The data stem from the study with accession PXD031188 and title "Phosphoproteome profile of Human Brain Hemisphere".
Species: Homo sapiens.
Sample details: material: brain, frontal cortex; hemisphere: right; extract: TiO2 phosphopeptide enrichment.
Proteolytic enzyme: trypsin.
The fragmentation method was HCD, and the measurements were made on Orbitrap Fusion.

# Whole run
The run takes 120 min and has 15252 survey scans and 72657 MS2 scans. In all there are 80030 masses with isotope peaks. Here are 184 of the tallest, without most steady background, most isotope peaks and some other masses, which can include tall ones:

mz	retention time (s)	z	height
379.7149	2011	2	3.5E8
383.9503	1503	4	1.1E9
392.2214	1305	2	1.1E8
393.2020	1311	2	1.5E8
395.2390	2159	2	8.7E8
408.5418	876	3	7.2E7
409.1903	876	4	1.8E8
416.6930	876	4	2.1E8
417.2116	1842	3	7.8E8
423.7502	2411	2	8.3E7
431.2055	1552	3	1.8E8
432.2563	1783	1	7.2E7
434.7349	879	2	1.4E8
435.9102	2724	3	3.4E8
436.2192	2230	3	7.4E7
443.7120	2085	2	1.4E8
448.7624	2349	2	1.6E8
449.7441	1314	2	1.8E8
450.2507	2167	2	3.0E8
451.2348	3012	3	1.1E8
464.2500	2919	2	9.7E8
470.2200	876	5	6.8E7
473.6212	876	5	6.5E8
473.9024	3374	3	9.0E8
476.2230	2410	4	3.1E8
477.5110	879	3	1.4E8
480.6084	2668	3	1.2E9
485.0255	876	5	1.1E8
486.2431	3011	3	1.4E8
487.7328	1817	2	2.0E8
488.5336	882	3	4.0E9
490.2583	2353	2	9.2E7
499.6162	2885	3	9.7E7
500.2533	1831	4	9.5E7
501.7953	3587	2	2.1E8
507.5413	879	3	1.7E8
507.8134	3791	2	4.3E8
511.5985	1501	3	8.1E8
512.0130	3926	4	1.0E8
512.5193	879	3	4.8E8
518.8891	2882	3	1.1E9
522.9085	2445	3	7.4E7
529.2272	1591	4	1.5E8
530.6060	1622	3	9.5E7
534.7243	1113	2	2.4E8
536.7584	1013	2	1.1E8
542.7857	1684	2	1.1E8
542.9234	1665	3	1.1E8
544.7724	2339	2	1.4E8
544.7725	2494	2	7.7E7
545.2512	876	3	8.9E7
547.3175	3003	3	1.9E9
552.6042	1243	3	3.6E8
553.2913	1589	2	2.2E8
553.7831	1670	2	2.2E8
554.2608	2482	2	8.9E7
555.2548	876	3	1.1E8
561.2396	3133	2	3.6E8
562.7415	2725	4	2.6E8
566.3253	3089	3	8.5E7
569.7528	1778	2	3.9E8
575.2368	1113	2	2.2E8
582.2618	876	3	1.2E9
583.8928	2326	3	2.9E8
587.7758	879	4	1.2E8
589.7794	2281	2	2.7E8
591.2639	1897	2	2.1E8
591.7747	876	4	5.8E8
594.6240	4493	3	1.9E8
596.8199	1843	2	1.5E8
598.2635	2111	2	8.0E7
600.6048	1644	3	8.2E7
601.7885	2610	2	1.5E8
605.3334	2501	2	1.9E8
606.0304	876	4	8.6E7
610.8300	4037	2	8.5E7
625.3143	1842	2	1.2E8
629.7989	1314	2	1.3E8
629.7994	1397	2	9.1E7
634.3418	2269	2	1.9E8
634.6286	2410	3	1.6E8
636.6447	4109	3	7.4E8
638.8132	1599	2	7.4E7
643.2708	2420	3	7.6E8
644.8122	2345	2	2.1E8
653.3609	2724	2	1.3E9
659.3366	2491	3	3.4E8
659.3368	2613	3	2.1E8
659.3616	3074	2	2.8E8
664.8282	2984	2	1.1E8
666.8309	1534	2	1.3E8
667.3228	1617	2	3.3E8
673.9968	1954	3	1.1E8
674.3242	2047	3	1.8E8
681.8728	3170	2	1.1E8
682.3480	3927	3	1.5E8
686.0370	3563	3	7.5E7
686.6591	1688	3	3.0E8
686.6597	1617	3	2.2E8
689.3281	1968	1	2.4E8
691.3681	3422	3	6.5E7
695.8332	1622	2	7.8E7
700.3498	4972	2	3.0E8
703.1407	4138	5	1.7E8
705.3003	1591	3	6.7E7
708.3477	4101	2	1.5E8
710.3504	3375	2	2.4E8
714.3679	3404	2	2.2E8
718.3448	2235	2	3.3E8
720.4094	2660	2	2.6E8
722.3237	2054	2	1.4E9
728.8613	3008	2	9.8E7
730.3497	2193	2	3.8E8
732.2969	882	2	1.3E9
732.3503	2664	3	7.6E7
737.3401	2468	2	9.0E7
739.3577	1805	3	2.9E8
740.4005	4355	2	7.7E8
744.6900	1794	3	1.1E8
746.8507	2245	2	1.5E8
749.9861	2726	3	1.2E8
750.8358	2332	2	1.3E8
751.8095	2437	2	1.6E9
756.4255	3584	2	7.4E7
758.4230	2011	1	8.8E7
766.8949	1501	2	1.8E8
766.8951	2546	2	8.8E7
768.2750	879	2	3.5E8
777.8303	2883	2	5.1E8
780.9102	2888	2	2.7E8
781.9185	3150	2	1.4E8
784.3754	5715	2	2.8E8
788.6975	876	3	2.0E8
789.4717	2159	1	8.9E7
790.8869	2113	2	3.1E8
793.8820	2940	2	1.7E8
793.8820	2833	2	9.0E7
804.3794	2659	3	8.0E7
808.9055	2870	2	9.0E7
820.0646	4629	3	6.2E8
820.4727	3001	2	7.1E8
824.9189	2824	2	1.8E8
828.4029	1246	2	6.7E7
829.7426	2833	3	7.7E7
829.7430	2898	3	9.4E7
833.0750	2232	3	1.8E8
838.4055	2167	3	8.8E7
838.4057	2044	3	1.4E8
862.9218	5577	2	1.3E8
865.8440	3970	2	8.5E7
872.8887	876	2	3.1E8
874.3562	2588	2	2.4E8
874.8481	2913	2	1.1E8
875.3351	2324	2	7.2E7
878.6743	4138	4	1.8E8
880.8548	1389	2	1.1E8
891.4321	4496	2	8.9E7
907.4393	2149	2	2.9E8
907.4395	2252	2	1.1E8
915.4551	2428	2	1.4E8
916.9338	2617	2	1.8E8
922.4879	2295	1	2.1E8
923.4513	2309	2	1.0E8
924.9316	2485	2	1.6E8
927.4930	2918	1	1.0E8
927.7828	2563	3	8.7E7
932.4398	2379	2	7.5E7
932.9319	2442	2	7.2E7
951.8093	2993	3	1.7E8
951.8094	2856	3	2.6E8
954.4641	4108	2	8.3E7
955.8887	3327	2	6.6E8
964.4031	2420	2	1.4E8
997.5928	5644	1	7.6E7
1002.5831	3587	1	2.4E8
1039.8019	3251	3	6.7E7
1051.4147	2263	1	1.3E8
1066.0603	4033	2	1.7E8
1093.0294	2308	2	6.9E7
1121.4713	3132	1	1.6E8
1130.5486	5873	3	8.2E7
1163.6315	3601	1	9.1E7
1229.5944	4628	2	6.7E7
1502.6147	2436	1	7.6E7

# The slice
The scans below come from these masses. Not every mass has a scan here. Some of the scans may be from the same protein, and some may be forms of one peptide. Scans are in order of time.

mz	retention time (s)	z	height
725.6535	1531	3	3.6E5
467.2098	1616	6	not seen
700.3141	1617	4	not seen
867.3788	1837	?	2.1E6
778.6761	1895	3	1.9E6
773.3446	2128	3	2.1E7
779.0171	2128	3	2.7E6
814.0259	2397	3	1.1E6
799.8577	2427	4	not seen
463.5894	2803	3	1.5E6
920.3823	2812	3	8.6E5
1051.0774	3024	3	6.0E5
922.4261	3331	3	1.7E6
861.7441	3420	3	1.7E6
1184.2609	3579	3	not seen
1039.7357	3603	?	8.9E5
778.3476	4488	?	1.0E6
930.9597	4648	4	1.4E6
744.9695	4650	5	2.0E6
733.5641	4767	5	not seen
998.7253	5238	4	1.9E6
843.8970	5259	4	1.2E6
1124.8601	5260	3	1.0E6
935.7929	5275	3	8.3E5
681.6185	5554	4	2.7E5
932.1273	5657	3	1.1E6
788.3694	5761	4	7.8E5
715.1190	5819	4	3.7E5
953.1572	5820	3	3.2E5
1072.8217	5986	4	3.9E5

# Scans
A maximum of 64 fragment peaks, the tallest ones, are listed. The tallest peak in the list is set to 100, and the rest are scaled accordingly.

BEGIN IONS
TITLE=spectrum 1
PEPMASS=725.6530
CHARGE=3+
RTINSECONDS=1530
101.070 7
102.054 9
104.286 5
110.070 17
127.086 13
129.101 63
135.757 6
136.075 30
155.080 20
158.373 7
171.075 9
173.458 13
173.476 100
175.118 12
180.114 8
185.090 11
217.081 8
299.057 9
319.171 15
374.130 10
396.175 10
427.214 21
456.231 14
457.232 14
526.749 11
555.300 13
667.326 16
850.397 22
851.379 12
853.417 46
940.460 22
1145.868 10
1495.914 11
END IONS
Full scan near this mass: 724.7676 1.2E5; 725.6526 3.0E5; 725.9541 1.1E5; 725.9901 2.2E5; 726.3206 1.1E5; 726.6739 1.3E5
Putative peptide: ESLSTHTS[Phospho]PSQSPNSVHGSR
Match confidence: 0.40
Close rivals: ESLS[Phospho]THTSPSQSPNSVHGSR, 0.20; ESLSTHTSPS[Phospho]QSPNSVHGSR, 0.10; ESLST[Phospho]HTSPSQSPNSVHGSR, 0.05
The site of the modification is ambiguous.
Source protein: Rabenosyn-5 (RBSN, Q9H1K0), if the peptide is right
Peak annotations, taking the likeliest candidate:
101.07	Q immonium
102.05	a1
110.07	H immonium
175.12	y1
217.08	b2
319.17	y3
427.21	y8^2+
456.23	y4
555.30	y5
853.42	y8
940.46	y9

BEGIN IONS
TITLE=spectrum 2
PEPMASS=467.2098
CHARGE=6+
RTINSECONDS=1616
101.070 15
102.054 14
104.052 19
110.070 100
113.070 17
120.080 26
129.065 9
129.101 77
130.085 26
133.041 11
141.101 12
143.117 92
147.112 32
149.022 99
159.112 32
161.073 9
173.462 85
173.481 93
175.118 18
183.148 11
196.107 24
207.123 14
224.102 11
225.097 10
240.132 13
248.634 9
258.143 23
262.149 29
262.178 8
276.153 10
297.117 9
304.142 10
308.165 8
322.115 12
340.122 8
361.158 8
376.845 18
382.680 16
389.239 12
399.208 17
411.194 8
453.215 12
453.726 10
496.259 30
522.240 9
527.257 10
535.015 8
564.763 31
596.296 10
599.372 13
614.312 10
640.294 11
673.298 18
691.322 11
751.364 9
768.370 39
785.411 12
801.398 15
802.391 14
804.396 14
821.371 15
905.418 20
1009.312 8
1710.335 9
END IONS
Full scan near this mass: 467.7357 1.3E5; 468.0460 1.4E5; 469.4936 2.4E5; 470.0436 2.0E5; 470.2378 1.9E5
Putative peptide: DSHHTLLHQEGMSVGS[Phospho]PHGSQPHSR
Match confidence: 0.90
Source protein: DmX-like protein 2 (DMXL2, Q8TDJ6)
Peak annotations:
101.07	Q immonium
102.05	E immonium
104.05	M immonium
110.07	H immonium
175.12	y1
248.63	y4^2+
262.15	y2
322.12	b3-H2O
340.12	b3
399.21	y3
453.22	y8^2+
496.26	y4
564.76	y11-H3PO4^2+
673.30	b6-H2O
691.32	b6
768.37	y7
804.40	b7
905.42	y8

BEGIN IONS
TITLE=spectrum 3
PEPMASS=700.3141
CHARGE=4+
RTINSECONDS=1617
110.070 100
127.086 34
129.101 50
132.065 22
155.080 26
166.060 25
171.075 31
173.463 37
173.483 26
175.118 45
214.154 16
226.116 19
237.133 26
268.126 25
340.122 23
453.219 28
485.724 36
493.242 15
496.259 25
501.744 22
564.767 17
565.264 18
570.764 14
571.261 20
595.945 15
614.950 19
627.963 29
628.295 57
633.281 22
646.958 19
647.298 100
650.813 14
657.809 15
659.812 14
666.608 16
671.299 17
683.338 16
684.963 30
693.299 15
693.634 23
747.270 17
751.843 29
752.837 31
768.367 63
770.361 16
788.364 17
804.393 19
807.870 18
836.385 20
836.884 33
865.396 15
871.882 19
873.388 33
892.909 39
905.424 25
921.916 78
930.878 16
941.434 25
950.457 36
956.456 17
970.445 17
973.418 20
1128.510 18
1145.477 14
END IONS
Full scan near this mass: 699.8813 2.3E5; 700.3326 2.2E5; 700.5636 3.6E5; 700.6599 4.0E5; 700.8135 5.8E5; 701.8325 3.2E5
The same neutral mass as scan 2, in a different charge state and at about the same time. Recurring here: that scan's b3, b7, y1, y4, y7, y8 and y8^2+.
Putative peptide: DSHHTLLHQEGMSVGS[Phospho]PHGSQPHSR
Match confidence: 0.90
Source protein: DmX-like protein 2 (DMXL2, Q8TDJ6)
Peak annotations:
110.07	H immonium
175.12	y1
340.12	b3
453.22	y8^2+
496.26	y4
501.74	y9^2+
564.77	y11-H3PO4^2+
565.26	y11-H3PO4^2+ M+1
628.30	b11^2+
657.81	y13-H3PO4^2+
751.84	y15-H3PO4^2+
768.37	y7
804.39	b7
905.42	y8
1128.51	y11-H3PO4

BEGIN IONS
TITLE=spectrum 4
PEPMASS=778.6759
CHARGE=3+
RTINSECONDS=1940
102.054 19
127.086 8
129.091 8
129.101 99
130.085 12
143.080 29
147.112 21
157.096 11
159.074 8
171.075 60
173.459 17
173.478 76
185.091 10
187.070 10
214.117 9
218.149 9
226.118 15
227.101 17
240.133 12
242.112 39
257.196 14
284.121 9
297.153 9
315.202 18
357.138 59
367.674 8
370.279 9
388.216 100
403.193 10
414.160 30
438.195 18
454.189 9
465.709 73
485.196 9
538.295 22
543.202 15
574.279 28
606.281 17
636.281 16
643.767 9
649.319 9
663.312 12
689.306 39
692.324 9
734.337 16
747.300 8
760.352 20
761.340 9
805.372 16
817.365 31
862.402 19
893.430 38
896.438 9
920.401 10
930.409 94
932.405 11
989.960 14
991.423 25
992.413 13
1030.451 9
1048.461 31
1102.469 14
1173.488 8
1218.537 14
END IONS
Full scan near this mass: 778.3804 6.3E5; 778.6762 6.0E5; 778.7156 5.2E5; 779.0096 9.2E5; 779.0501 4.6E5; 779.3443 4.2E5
Putative peptide: no reliable match

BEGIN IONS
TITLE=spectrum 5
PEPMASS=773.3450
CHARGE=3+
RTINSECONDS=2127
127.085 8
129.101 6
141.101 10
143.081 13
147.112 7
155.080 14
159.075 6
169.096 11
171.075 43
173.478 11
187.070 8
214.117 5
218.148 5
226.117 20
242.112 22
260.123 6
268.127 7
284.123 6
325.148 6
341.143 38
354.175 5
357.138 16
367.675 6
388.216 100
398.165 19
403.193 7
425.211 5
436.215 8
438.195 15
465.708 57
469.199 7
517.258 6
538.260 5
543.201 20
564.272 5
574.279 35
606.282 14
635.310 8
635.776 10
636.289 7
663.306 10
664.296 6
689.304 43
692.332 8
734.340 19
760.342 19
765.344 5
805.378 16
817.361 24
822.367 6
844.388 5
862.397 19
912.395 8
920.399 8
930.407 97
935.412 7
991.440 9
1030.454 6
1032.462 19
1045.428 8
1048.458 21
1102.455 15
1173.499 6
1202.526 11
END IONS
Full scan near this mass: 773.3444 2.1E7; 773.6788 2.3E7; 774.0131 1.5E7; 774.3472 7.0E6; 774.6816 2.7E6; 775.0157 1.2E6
Putative peptide: no reliable match

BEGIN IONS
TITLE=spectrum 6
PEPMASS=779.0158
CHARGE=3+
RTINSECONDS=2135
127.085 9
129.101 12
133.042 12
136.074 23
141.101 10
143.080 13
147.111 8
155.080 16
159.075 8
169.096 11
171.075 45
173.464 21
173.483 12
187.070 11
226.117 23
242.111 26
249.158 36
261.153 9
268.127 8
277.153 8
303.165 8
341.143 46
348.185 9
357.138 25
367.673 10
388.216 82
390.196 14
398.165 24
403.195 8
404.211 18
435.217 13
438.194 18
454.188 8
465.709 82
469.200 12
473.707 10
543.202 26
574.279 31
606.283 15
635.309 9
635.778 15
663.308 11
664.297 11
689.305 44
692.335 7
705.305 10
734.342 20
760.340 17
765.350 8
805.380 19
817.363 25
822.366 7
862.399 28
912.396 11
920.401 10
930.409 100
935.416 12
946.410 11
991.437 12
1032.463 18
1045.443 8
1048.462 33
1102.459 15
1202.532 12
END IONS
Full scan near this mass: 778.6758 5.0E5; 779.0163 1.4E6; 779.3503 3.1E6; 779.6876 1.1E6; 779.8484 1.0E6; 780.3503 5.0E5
Putative peptide: no reliable match

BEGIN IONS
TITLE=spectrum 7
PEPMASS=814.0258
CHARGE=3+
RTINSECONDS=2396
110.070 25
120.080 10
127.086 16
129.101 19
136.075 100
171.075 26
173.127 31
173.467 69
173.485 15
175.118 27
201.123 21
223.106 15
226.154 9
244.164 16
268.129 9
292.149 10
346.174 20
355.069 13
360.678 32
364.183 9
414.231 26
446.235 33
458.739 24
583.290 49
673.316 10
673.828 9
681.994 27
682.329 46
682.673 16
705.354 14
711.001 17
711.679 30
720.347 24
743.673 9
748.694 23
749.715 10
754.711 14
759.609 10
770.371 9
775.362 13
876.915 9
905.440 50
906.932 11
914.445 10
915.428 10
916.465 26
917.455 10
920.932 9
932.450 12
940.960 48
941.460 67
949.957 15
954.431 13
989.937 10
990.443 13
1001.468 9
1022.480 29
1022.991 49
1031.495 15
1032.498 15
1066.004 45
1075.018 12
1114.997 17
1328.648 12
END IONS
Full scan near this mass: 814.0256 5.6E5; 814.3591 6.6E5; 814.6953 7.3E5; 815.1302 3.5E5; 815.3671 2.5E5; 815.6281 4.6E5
Putative peptide: LSYAGGRPPSY[Phospho]AGS[Phospho]PVHHAAER
Match confidence: 0.45
Close rivals: LSYAGGRPPS[Phospho]YAGS[Phospho]PVHHAAER, 0.30; LSYAGGRPPS[Phospho]Y[Phospho]AGSPVHHAAER, 0.15
The site of the modification is ambiguous.
Source protein: SRC kinase signaling inhibitor 1 (SRCIN1, Q9C0H9)
Peak annotations, taking the likeliest candidate:
110.07	H immonium
136.08	Y immonium
173.13	a2
175.12	y1
201.12	b2
292.15	y5^2+
346.17	b3-H2O
360.68	y6^2+
364.18	b3
446.24	y4
458.74	y8^2+
583.29	y5
705.35	b7
720.35	y6
916.47	y8
954.43	y18-H3PO4^2+
989.94	y19-H3PO4^2+
990.44	y19-H3PO4^2+ M+1
1115.00	y21-H3PO4^2+

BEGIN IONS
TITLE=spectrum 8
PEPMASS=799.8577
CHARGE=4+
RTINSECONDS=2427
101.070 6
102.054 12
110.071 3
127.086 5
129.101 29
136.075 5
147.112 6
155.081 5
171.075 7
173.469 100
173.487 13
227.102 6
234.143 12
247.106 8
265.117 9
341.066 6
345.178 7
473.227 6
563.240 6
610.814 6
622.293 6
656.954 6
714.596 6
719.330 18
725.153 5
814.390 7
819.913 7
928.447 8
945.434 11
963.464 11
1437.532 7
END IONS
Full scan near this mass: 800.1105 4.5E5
Putative peptide: EDSKEAEKS[Phospho]GEATDGARPQALPEPMQESK picked at isotope +1
Match confidence: 0.45
Close rivals: EDS[Phospho]KEAEKSGEATDGARPQALPEPMQESK picked at isotope +1, 0.35; EDSKEAEKSGEAT[Phospho]DGARPQALPEPMQESK picked at isotope +1, 0.05
The site of the modification is ambiguous.
Source protein: Chromogranin-A (CHGA, P10645)
Peak annotations, taking the likeliest candidate:
101.07	Q immonium
102.05	a1
129.10	y1-H2O
147.11	y1
234.14	y2
345.18	y3-H2O
473.23	y8^2+
622.29	y5
719.33	y6
819.91	y15^2+
945.43	y8
963.46	y18^2+

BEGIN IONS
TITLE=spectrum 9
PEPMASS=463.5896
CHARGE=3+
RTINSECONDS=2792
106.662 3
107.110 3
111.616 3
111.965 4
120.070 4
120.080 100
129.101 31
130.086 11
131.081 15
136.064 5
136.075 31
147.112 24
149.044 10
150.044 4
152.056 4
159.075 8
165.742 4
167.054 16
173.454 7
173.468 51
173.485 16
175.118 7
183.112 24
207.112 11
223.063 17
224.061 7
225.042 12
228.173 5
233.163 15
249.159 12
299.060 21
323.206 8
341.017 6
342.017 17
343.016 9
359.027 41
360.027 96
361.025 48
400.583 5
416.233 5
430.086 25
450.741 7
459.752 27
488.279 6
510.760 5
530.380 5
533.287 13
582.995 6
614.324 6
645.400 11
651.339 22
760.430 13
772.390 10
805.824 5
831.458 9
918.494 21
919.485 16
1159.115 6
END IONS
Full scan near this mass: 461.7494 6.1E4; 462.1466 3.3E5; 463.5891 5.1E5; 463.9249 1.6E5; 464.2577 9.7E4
Putative peptide: [Gln->pyro-Glu]-QVLFSADDRVKK
Match confidence: 0.99
Source protein: Fructose-bisphosphate aldolase C (ALDOC, P09972)
Peak annotations:
120.08	F immonium
129.10	y1-H2O
130.09	y1-NH3
147.11	y1
183.11	a2
323.21	y5^2+
416.23	y7^2+
450.74	y8-H2O^2+
459.75	y8^2+
530.38	y4
533.29	y9^2+
645.40	y5
760.43	y6
831.46	y7
918.49	y8

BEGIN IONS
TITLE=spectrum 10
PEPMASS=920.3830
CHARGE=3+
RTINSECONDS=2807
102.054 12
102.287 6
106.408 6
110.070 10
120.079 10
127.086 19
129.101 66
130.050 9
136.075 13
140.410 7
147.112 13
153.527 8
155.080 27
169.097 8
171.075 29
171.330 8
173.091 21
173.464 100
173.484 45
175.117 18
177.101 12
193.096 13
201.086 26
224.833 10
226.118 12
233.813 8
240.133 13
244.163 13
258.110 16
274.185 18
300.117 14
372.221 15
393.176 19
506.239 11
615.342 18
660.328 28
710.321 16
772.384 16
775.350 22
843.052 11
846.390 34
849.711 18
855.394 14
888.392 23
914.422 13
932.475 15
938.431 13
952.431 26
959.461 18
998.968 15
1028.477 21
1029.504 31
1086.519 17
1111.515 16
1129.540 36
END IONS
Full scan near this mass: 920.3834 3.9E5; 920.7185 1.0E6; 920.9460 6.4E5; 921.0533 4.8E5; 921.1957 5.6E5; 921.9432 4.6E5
Putative peptide: AEGYEKTDDVS[Phospho]EKTS[Phospho]LADQEEVR
Match confidence: 0.40
Close rivals: AEGY[Phospho]EKTDDVSEKTS[Phospho]LADQEEVR, 0.20; AEGYEKT[Phospho]DDVSEKTS[Phospho]LADQEEVR, 0.20
The site of the modification is ambiguous.
Source protein: Phospholipid-transporting ATPase IA (ATP8A1, Q9Y2Q0)
Peak annotations, taking the likeliest candidate:
102.05	E immonium
136.08	Y immonium
173.09	a2
175.12	y1
201.09	b2
258.11	b3
274.19	y2
660.33	y5
775.35	y6
846.39	y7
959.46	y8
1129.54	y10-H3PO4

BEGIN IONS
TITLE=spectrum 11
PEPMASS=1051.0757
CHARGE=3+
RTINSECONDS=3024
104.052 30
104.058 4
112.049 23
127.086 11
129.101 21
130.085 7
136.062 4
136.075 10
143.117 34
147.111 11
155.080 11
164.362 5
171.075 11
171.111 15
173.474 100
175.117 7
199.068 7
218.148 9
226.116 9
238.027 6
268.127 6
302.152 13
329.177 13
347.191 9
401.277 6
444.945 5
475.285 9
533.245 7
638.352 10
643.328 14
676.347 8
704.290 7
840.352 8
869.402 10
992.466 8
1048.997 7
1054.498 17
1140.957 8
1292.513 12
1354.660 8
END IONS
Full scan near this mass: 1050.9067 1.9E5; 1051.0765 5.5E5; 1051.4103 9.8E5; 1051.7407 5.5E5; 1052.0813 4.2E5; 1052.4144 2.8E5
Putative peptide: GLMAGGRPEGQYS[Phospho]EDEDTDT[Phospho]DEYKEAK
Match confidence: 0.30
Close rivals: GLMAGGRPEGQYS[Phospho]EDEDT[Phospho]DTDEYKEAK, 0.25; GLMAGGRPEGQYSEDEDT[Phospho]DT[Phospho]DEYKEAK, 0.10; GLMAGGRPEGQY[Phospho]S[Phospho]EDEDTDTDEYKEAK, 0.10
The site of the modification is ambiguous.
Source protein: Chaperone Ric-8A (RIC8A, Q9NPQ8), if the peptide is right
Peak annotations, taking the likeliest candidate:
104.05	M immonium
129.10	y1-H2O
130.09	y1-NH3
136.08	Y immonium
143.12	a2
147.11	y1
171.11	b2
218.15	y2
302.15	b3
329.18	y3-H2O
347.19	y3
475.29	y4
638.35	y5
643.33	b7
1054.50	b11

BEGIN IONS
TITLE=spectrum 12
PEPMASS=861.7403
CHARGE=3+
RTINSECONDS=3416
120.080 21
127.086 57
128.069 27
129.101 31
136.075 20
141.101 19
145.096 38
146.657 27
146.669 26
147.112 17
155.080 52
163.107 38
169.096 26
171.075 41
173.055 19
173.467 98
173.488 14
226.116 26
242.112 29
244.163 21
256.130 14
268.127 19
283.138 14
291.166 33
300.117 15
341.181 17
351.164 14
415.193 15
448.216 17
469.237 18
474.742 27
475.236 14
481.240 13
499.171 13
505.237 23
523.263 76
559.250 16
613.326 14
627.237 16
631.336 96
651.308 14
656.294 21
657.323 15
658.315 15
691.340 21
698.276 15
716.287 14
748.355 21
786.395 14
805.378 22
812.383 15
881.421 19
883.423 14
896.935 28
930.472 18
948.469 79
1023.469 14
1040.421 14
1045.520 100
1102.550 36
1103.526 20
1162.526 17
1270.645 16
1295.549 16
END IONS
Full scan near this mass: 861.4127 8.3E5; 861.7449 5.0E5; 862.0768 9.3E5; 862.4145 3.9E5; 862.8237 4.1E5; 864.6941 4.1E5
Putative peptide: unidentified

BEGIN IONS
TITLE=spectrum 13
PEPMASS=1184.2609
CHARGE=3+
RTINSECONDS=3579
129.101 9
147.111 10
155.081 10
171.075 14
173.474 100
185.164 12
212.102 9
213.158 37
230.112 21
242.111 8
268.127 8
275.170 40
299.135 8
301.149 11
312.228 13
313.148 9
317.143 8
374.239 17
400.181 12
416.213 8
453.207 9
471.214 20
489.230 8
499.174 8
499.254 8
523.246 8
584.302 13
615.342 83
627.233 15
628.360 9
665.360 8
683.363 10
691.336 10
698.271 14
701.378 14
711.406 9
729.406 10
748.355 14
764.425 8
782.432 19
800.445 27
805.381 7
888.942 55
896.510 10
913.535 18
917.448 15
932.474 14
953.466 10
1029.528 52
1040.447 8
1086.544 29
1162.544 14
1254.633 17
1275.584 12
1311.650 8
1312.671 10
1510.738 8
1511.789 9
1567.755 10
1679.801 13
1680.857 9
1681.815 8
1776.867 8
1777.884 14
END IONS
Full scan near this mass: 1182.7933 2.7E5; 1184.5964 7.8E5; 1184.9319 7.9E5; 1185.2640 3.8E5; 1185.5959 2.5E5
Putative peptide: APEYIRMAASLNAGETTYSLEHASDLRVEVQK picked at isotope +1
Match confidence: 0.60
Source protein: Rabenosyn-5 (RBSN, Q9H1K0), if the peptide is right
Peak annotations:
129.10	y1-H2O
147.11	y1
275.17	y2
374.24	y3
888.94	b17^2+
932.47	b8
1776.87	b17
1777.88	b17 M+1

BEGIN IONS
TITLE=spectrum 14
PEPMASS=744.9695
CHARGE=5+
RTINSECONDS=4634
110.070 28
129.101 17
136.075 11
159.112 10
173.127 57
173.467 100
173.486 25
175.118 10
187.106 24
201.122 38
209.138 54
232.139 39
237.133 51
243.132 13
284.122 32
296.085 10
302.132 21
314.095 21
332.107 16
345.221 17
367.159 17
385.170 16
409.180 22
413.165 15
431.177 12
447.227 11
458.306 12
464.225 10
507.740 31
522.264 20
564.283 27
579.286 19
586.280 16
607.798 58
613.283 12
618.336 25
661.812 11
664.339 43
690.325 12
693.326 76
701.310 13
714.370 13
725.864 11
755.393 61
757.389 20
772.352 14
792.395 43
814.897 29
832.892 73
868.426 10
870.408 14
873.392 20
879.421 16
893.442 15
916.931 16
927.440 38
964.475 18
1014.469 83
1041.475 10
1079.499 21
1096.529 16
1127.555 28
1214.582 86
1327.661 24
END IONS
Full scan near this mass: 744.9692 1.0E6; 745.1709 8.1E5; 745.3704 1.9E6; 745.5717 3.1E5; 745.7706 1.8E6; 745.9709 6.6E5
Putative peptide: HVGDLGNVTADKDGVADVSIEDSVISLSGDHC[Carbamidomethyl]IIGR
Match confidence: 0.99
Source protein: Superoxide dismutase [Cu-Zn] (SOD1, P00441)
Peak annotations:
110.07	H immonium
159.11	internal VS-CO
173.13	internal VT-CO
175.12	y1
187.11	internal VS
201.12	internal VT
209.14	a2
232.14	y2
237.13	b2
243.13	internal IE
284.12	internal DVS-H2O
302.13	internal DVS
314.10	internal EDS-H2O
332.11	internal EDS
345.22	y3
409.18	b4
431.18	internal EDSV
447.23	b9^2+
458.31	y4
464.23	y8^2+
507.74	y9^2+
522.26	b5
564.28	y10^2+
579.29	b6
607.80	y11^2+
618.34	y5
661.81	b13^2+
664.34	y12^2+
690.33	b14^2+
693.33	b7
755.39	y6
757.39	y14^2+
792.40	b8
814.90	y15^2+
832.89	b17^2+
879.42	y16^2+
893.44	b9
916.93	b19-H2O^2+
927.44	y8
964.48	b10
1014.47	y9
1079.50	b11
1127.56	y10
1214.58	y11
1327.66	y12

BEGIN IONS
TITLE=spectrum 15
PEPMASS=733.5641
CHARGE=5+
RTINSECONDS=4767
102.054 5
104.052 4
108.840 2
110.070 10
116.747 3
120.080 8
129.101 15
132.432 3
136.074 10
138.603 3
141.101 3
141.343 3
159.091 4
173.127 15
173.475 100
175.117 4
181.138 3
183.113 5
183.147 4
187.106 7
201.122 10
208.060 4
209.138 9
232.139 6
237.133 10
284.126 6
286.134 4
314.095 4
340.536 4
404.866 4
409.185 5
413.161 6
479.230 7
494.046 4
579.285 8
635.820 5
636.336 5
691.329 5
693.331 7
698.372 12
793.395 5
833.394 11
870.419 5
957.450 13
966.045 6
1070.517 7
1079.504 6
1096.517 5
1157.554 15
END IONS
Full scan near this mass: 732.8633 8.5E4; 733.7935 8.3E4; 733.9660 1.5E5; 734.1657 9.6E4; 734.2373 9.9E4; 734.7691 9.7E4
Compared with scan 14, this peptide measures about 57.03 Da lighter. The peaks in common include that scan's b2, b4, b6, b7, b11, y1 and y2. Moved by the same mass, divided by the ion's charge: scan 14's y6 to 698.37, y8 to 870.42, y9 to 957.45, y9^2+ to 479.23, y11 to 1157.55.
Putative peptide: HVGDLGNVTADKDGVADVSIEDSVISLSGDHCIIGR
Match confidence: 0.90
Source protein: Superoxide dismutase [Cu-Zn] (SOD1, P00441)
Peak annotations:
102.05	E immonium
110.07	H immonium
175.12	y1
209.14	a2
232.14	y2
237.13	b2
409.19	b4
479.23	y9^2+
579.29	b6
693.33	b7
698.37	y6
870.42	y8
957.45	y9
1079.50	b11
1157.55	y11

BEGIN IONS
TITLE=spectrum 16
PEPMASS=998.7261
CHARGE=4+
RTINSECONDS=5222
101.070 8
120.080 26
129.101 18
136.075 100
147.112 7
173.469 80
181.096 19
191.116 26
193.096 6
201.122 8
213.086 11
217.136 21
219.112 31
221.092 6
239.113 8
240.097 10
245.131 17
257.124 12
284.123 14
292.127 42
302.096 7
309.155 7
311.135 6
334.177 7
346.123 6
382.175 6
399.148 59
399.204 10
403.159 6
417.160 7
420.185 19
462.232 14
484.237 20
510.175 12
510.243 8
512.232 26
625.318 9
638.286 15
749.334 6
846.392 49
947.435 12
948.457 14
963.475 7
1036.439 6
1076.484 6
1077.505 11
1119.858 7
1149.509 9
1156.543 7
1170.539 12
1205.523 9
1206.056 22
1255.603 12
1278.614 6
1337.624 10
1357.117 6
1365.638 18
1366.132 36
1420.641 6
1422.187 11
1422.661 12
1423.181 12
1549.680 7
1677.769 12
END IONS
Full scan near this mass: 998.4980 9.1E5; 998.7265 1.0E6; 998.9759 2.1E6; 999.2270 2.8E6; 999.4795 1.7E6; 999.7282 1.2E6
Putative peptide: AFYQQPDADIIGYVASEEAFVKESKEETPGTEWEK
Match confidence: 0.99
Source protein: Clathrin light chain B (CLTB, P09497)
Peak annotations:
101.07	Q immonium
120.08	F immonium
129.10	y1-H2O
136.08	Y immonium
147.11	y1
191.12	a2
193.10	internal GY-CO
213.09	internal PD
219.11	b2
221.09	internal GY
257.12	internal QQ
284.12	internal PDA
292.13	internal YQ
302.10	internal DAD
311.14	internal FY
346.12	internal SEE
382.18	b3
399.15	internal PDAD
417.16	internal ASEE
420.19	internal YQQ
462.23	y3
510.24	b4
512.23	internal PDADI
625.32	internal PDADII
638.29	b5
749.33	y6
846.39	y7
947.44	y8
948.46	y25^3+
1036.44	b9
1076.48	y9
1149.51	b10
1170.54	y20^2+
1205.52	y10
1206.06	y21^2+
1255.60	y22^2+
1357.12	y24-NH3^2+
1365.64	y24^2+
1366.13	y24^2+ M+1
1420.64	y12
1422.19	y25^2+
1549.68	y13
1677.77	y14

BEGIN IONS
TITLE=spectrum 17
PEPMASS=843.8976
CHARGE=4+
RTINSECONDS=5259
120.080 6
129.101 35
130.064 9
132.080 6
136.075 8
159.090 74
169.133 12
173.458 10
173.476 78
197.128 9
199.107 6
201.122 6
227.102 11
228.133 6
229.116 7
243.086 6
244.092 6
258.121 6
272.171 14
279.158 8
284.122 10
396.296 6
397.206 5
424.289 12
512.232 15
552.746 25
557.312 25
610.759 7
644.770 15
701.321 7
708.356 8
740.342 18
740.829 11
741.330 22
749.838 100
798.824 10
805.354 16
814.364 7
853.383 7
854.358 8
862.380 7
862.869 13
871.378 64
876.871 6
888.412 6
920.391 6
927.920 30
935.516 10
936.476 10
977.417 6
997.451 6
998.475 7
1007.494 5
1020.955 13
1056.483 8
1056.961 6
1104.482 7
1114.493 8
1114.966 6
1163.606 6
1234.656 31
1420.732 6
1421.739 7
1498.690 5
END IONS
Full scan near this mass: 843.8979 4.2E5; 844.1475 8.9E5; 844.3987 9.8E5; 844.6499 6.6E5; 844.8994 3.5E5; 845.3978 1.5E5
Putative peptide: KVPVPEGLDLDAWINEPLS[Phospho]DSESEDERPR
Match confidence: 0.99
Source protein: AP-3 complex subunit delta-1 (AP3D1, O14617)
Peak annotations:
159.09	W immonium
169.13	internal VP-CO
197.13	internal VP
199.11	internal PE-CO
201.12	internal LD-CO
227.10	internal PE
228.13	internal IN
229.12	internal LD
244.09	internal NE
258.12	internal AW
272.17	y2
279.16	y4^2+
284.12	internal PEG
396.30	a4
397.21	internal PEGL
424.29	b4
512.23	internal PEGLD
552.75	y9^2+
557.31	y4
644.77	y11-H3PO4^2+
701.32	y12-H3PO4^2+
749.84	y13-H3PO4^2+
798.82	y13^2+
814.36	y14-H3PO4^2+
871.38	y7-NH3
888.41	y7
927.92	y16-H3PO4^2+
935.52	b9
1020.96	y17-H3PO4^2+
1056.48	y18-H3PO4^2+
1104.48	y9
1163.61	b11
1234.66	b12
1420.73	b13
1421.74	b13 M+1
1498.69	y13-H3PO4

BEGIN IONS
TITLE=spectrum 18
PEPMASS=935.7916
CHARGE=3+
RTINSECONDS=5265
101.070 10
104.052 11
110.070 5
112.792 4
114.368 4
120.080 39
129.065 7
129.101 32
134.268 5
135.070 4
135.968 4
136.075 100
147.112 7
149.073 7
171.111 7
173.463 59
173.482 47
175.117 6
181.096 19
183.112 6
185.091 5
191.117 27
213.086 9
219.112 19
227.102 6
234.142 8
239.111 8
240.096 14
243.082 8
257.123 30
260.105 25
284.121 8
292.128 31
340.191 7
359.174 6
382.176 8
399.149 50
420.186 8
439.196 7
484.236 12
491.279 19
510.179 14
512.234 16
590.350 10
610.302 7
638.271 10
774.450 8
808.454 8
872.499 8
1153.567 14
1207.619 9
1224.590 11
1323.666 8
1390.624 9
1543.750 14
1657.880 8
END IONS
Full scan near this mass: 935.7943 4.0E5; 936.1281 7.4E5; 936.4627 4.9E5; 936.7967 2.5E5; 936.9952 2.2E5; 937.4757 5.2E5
Compared with scan 16, the neutral mass is about 1186.52 Da lighter. Recurring here: that scan's b2, b3 and y1.
Putative peptide: AFYQQPDADIIGYVASEEAFVKESK
Match confidence: 0.90
Source protein: Clathrin light chain B (CLTB, P09497)
Peak annotations:
101.07	Q immonium
120.08	F immonium
129.10	y1-H2O
136.08	Y immonium
147.11	y1
191.12	a2
219.11	b2
234.14	y2
284.12	internal PDA
382.18	b3
399.15	internal PDAD
420.19	internal YQQ
439.20	internal FYQ
491.28	y4
512.23	internal PDADI
590.35	y5
808.45	y7
1153.57	y10
1224.59	y11
1323.67	y12
1543.75	y14

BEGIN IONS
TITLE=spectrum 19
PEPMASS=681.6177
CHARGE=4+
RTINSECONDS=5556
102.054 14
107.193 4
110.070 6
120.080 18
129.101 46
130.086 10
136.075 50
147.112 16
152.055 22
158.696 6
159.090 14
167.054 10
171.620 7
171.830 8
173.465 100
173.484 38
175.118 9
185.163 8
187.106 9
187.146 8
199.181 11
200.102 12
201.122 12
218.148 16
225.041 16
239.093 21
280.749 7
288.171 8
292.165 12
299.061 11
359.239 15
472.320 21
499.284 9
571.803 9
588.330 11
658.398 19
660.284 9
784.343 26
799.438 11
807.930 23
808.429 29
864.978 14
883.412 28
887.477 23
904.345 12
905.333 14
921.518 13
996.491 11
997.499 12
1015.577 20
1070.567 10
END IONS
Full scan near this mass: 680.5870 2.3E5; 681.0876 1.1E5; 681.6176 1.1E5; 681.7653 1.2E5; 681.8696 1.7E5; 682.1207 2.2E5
Putative peptide: YKEEYAVLISEAQAIKADLAAVEAK
Match confidence: 0.90
Source protein: Cytoplasmic dynein 1 heavy chain 1 (DYNC1H1, Q14204)
Peak annotations:
102.05	E immonium
129.10	y1-H2O
130.09	y1-NH3
136.08	Y immonium
147.11	y1
201.12	y2-NH3
218.15	y2
292.17	b2
499.28	y5-H2O
588.33	y6
784.34	b6
807.93	y16^2+
808.43	y16^2+ M+1
883.41	b7
887.48	y9
996.49	b8
997.50	b8 M+1
1015.58	y10

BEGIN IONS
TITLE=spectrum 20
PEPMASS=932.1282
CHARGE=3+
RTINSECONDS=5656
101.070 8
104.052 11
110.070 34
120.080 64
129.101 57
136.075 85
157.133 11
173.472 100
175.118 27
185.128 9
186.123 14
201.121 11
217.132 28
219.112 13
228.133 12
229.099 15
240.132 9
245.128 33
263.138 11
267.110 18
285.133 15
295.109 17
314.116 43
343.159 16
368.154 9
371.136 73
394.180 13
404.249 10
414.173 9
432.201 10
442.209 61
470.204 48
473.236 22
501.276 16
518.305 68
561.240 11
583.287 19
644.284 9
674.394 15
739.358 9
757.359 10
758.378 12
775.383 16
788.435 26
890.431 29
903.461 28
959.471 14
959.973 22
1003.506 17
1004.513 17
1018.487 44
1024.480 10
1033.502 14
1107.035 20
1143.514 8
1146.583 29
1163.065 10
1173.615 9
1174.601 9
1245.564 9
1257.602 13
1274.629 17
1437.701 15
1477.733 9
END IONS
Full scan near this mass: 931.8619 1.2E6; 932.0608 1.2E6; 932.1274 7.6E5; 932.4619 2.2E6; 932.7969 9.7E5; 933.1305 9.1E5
Putative peptide: C[Pyro-carbamidomethyl]IGGVIFFHETLYQKDDNGVPFVR
Match confidence: 0.70
Source protein: Fructose-bisphosphate aldolase C (ALDOC, P09972), if the peptide is right
Peak annotations:
101.07	Q immonium
110.07	H immonium
120.08	F immonium
136.08	Y immonium
175.12	y1
217.13	internal PF-CO
228.13	internal IGG
229.10	a2
245.13	internal PF
285.13	internal FH
314.12	b3
368.15	internal HET
371.14	b4
414.17	internal FHE
432.20	internal FFH
442.21	a5
470.20	b5
501.28	y4-NH3
518.31	y4
561.24	internal FFHE
583.29	b6
674.39	y6
788.44	y7
903.46	y8
959.47	y16^2+
959.97	y16^2+ M+1
1018.49	y9
1024.48	y17-NH3^2+
1143.51	b10
1146.58	y10
1257.60	y11-NH3
1274.63	y11
1437.70	y12

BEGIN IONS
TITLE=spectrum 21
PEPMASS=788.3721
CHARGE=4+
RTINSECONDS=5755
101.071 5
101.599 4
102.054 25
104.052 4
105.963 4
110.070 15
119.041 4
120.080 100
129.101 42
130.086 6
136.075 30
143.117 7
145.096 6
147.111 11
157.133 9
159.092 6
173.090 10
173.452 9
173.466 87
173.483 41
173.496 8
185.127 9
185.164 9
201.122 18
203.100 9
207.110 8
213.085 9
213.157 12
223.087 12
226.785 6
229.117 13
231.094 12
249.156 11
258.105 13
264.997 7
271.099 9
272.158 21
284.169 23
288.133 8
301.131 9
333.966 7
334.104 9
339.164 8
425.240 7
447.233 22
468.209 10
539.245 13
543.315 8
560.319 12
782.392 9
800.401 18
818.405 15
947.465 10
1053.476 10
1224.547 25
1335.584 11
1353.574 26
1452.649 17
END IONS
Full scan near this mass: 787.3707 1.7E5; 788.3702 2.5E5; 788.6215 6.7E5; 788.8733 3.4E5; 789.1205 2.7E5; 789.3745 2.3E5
Putative peptide: no peptide assigned

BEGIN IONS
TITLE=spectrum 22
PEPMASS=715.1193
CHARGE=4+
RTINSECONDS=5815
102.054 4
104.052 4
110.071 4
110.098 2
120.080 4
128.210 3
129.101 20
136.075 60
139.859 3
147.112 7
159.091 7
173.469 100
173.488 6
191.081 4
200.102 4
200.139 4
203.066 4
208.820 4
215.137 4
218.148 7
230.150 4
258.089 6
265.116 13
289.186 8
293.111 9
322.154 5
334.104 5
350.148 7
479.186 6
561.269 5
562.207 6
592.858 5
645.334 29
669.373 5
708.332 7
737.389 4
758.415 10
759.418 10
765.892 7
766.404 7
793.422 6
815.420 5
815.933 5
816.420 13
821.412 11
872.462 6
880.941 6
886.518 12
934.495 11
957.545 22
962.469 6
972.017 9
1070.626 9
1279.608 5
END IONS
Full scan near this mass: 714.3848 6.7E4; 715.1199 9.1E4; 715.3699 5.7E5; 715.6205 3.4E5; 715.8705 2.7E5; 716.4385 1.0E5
Putative peptide: TKYWELIYEDSMDLIAKLPC[Carbamidomethyl]VAAK
Match confidence: 0.99
Source protein: Citrate synthase, mitochondrial (CS, O75390)
Peak annotations:
102.05	E immonium
104.05	M immonium
129.10	y1-H2O
136.08	Y immonium
147.11	y1
159.09	W immonium
200.14	y2-H2O
203.07	internal DS
218.15	y2
230.15	b2
258.09	internal PC[Carbamidomethyl]
265.12	internal YE-CO
289.19	y3
293.11	internal YE
322.15	internal YW-CO
334.10	internal DSM
350.15	internal YW
479.19	internal YWE
645.33	y6
708.33	b5
758.42	y7
793.42	a6
816.42	y15^2+
821.41	b6
880.94	y16^2+
886.52	y8
934.50	b7
957.55	y9
962.47	y17^2+
1070.63	y10

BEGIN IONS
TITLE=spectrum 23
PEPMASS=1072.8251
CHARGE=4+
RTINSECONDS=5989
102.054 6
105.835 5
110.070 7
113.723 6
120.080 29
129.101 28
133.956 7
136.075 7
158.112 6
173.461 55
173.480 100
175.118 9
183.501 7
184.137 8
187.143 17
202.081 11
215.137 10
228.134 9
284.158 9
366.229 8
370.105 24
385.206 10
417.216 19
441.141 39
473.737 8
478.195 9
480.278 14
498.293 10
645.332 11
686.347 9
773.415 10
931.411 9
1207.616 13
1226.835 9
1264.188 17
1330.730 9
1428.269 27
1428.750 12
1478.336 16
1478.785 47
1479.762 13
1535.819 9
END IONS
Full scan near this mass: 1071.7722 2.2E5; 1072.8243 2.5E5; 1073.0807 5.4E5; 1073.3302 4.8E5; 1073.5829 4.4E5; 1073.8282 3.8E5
Putative peptide: TLTSLNIESNFITGTGILALVEALKENDTLTEIKIDNQR
Match confidence: 0.60
Source protein: Tropomodulin-2 (TMOD2, Q9NZR1), if the peptide is right
Peak annotations:
102.05	E immonium
120.08	F immonium
175.12	y1
187.14	a2
215.14	b2
385.21	b4-H2O
417.22	y3
498.29	b5-H2O
645.33	y5
773.42	y6
1330.73	y11
1428.75	y12-NH3
1479.76	b28^2+

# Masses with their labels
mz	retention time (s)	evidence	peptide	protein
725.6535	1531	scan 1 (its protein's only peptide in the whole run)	ESLSTHTS[Phospho]PSQSPNSVHGSR (only a guess)	RBSN, if the peptide is right (rests on one peptide)
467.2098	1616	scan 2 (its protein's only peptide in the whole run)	DSHHTLLHQEGMSVGS[Phospho]PHGSQPHSR	DMXL2 (rests on one peptide)
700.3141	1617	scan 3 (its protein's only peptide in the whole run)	DSHHTLLHQEGMSVGS[Phospho]PHGSQPHSR	DMXL2 (rests on one peptide)
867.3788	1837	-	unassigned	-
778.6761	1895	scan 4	unassigned	-
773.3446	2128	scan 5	unassigned	-
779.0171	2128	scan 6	unassigned	-
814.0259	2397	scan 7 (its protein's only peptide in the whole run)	LSYAGGRPPSY[Phospho]AGS[Phospho]PVHHAAER (site uncertain)	SRCIN1 (rests on one peptide)
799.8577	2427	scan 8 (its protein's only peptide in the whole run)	EDSKEAEKS[Phospho]GEATDGARPQALPEPMQESK picked at isotope +1 (site uncertain)	CHGA (rests on one peptide)
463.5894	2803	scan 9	[Gln->pyro-Glu]-QVLFSADDRVKK	ALDOC
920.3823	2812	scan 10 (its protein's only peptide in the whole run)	AEGYEKTDDVS[Phospho]EKTS[Phospho]LADQEEVR (site uncertain)	ATP8A1 (rests on one peptide)
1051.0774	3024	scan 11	GLMAGGRPEGQYS[Phospho]EDEDTDT[Phospho]DEYKEAK (only a guess)	RIC8A, if the peptide is right
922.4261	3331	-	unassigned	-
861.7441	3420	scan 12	unassigned	-
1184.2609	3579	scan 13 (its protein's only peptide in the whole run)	APEYIRMAASLNAGETTYSLEHASDLRVEVQK picked at isotope +1 (uncertain)	RBSN, if the peptide is right (rests on one peptide)
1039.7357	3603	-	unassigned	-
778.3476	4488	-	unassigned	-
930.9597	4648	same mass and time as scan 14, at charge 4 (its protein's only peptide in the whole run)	HVGDLGNVTADKDGVADVSIEDSVISLSGDHC[Carbamidomethyl]IIGR	SOD1 (rests on one peptide)
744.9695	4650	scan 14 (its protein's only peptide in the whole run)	HVGDLGNVTADKDGVADVSIEDSVISLSGDHC[Carbamidomethyl]IIGR	SOD1 (rests on one peptide)
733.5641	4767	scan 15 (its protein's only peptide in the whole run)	HVGDLGNVTADKDGVADVSIEDSVISLSGDHCIIGR	SOD1 (rests on one peptide)
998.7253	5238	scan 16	AFYQQPDADIIGYVASEEAFVKESKEETPGTEWEK	CLTB
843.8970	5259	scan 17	KVPVPEGLDLDAWINEPLS[Phospho]DSESEDERPR	AP3D1
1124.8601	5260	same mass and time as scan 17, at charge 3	KVPVPEGLDLDAWINEPLS[Phospho]DSESEDERPR	AP3D1
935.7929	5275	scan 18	AFYQQPDADIIGYVASEEAFVKESK	CLTB
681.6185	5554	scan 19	YKEEYAVLISEAQAIKADLAAVEAK	DYNC1H1
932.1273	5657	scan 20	C[Pyro-carbamidomethyl]IGGVIFFHETLYQKDDNGVPFVR (uncertain)	ALDOC, if the peptide is right
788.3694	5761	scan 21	unassigned	-
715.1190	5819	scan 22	TKYWELIYEDSMDLIAKLPC[Carbamidomethyl]VAAK	CS
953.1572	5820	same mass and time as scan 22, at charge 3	TKYWELIYEDSMDLIAKLPC[Carbamidomethyl]VAAK	CS
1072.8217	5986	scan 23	TLTSLNIESNFITGTGILALVEALKENDTLTEIKIDNQR (uncertain)	TMOD2, if the peptide is right

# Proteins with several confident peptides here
- Scans 16 and 18: 2 peptides of Clathrin light chain B (CLTB, P09497). These scans cover residues 160-194 of its 229 residues.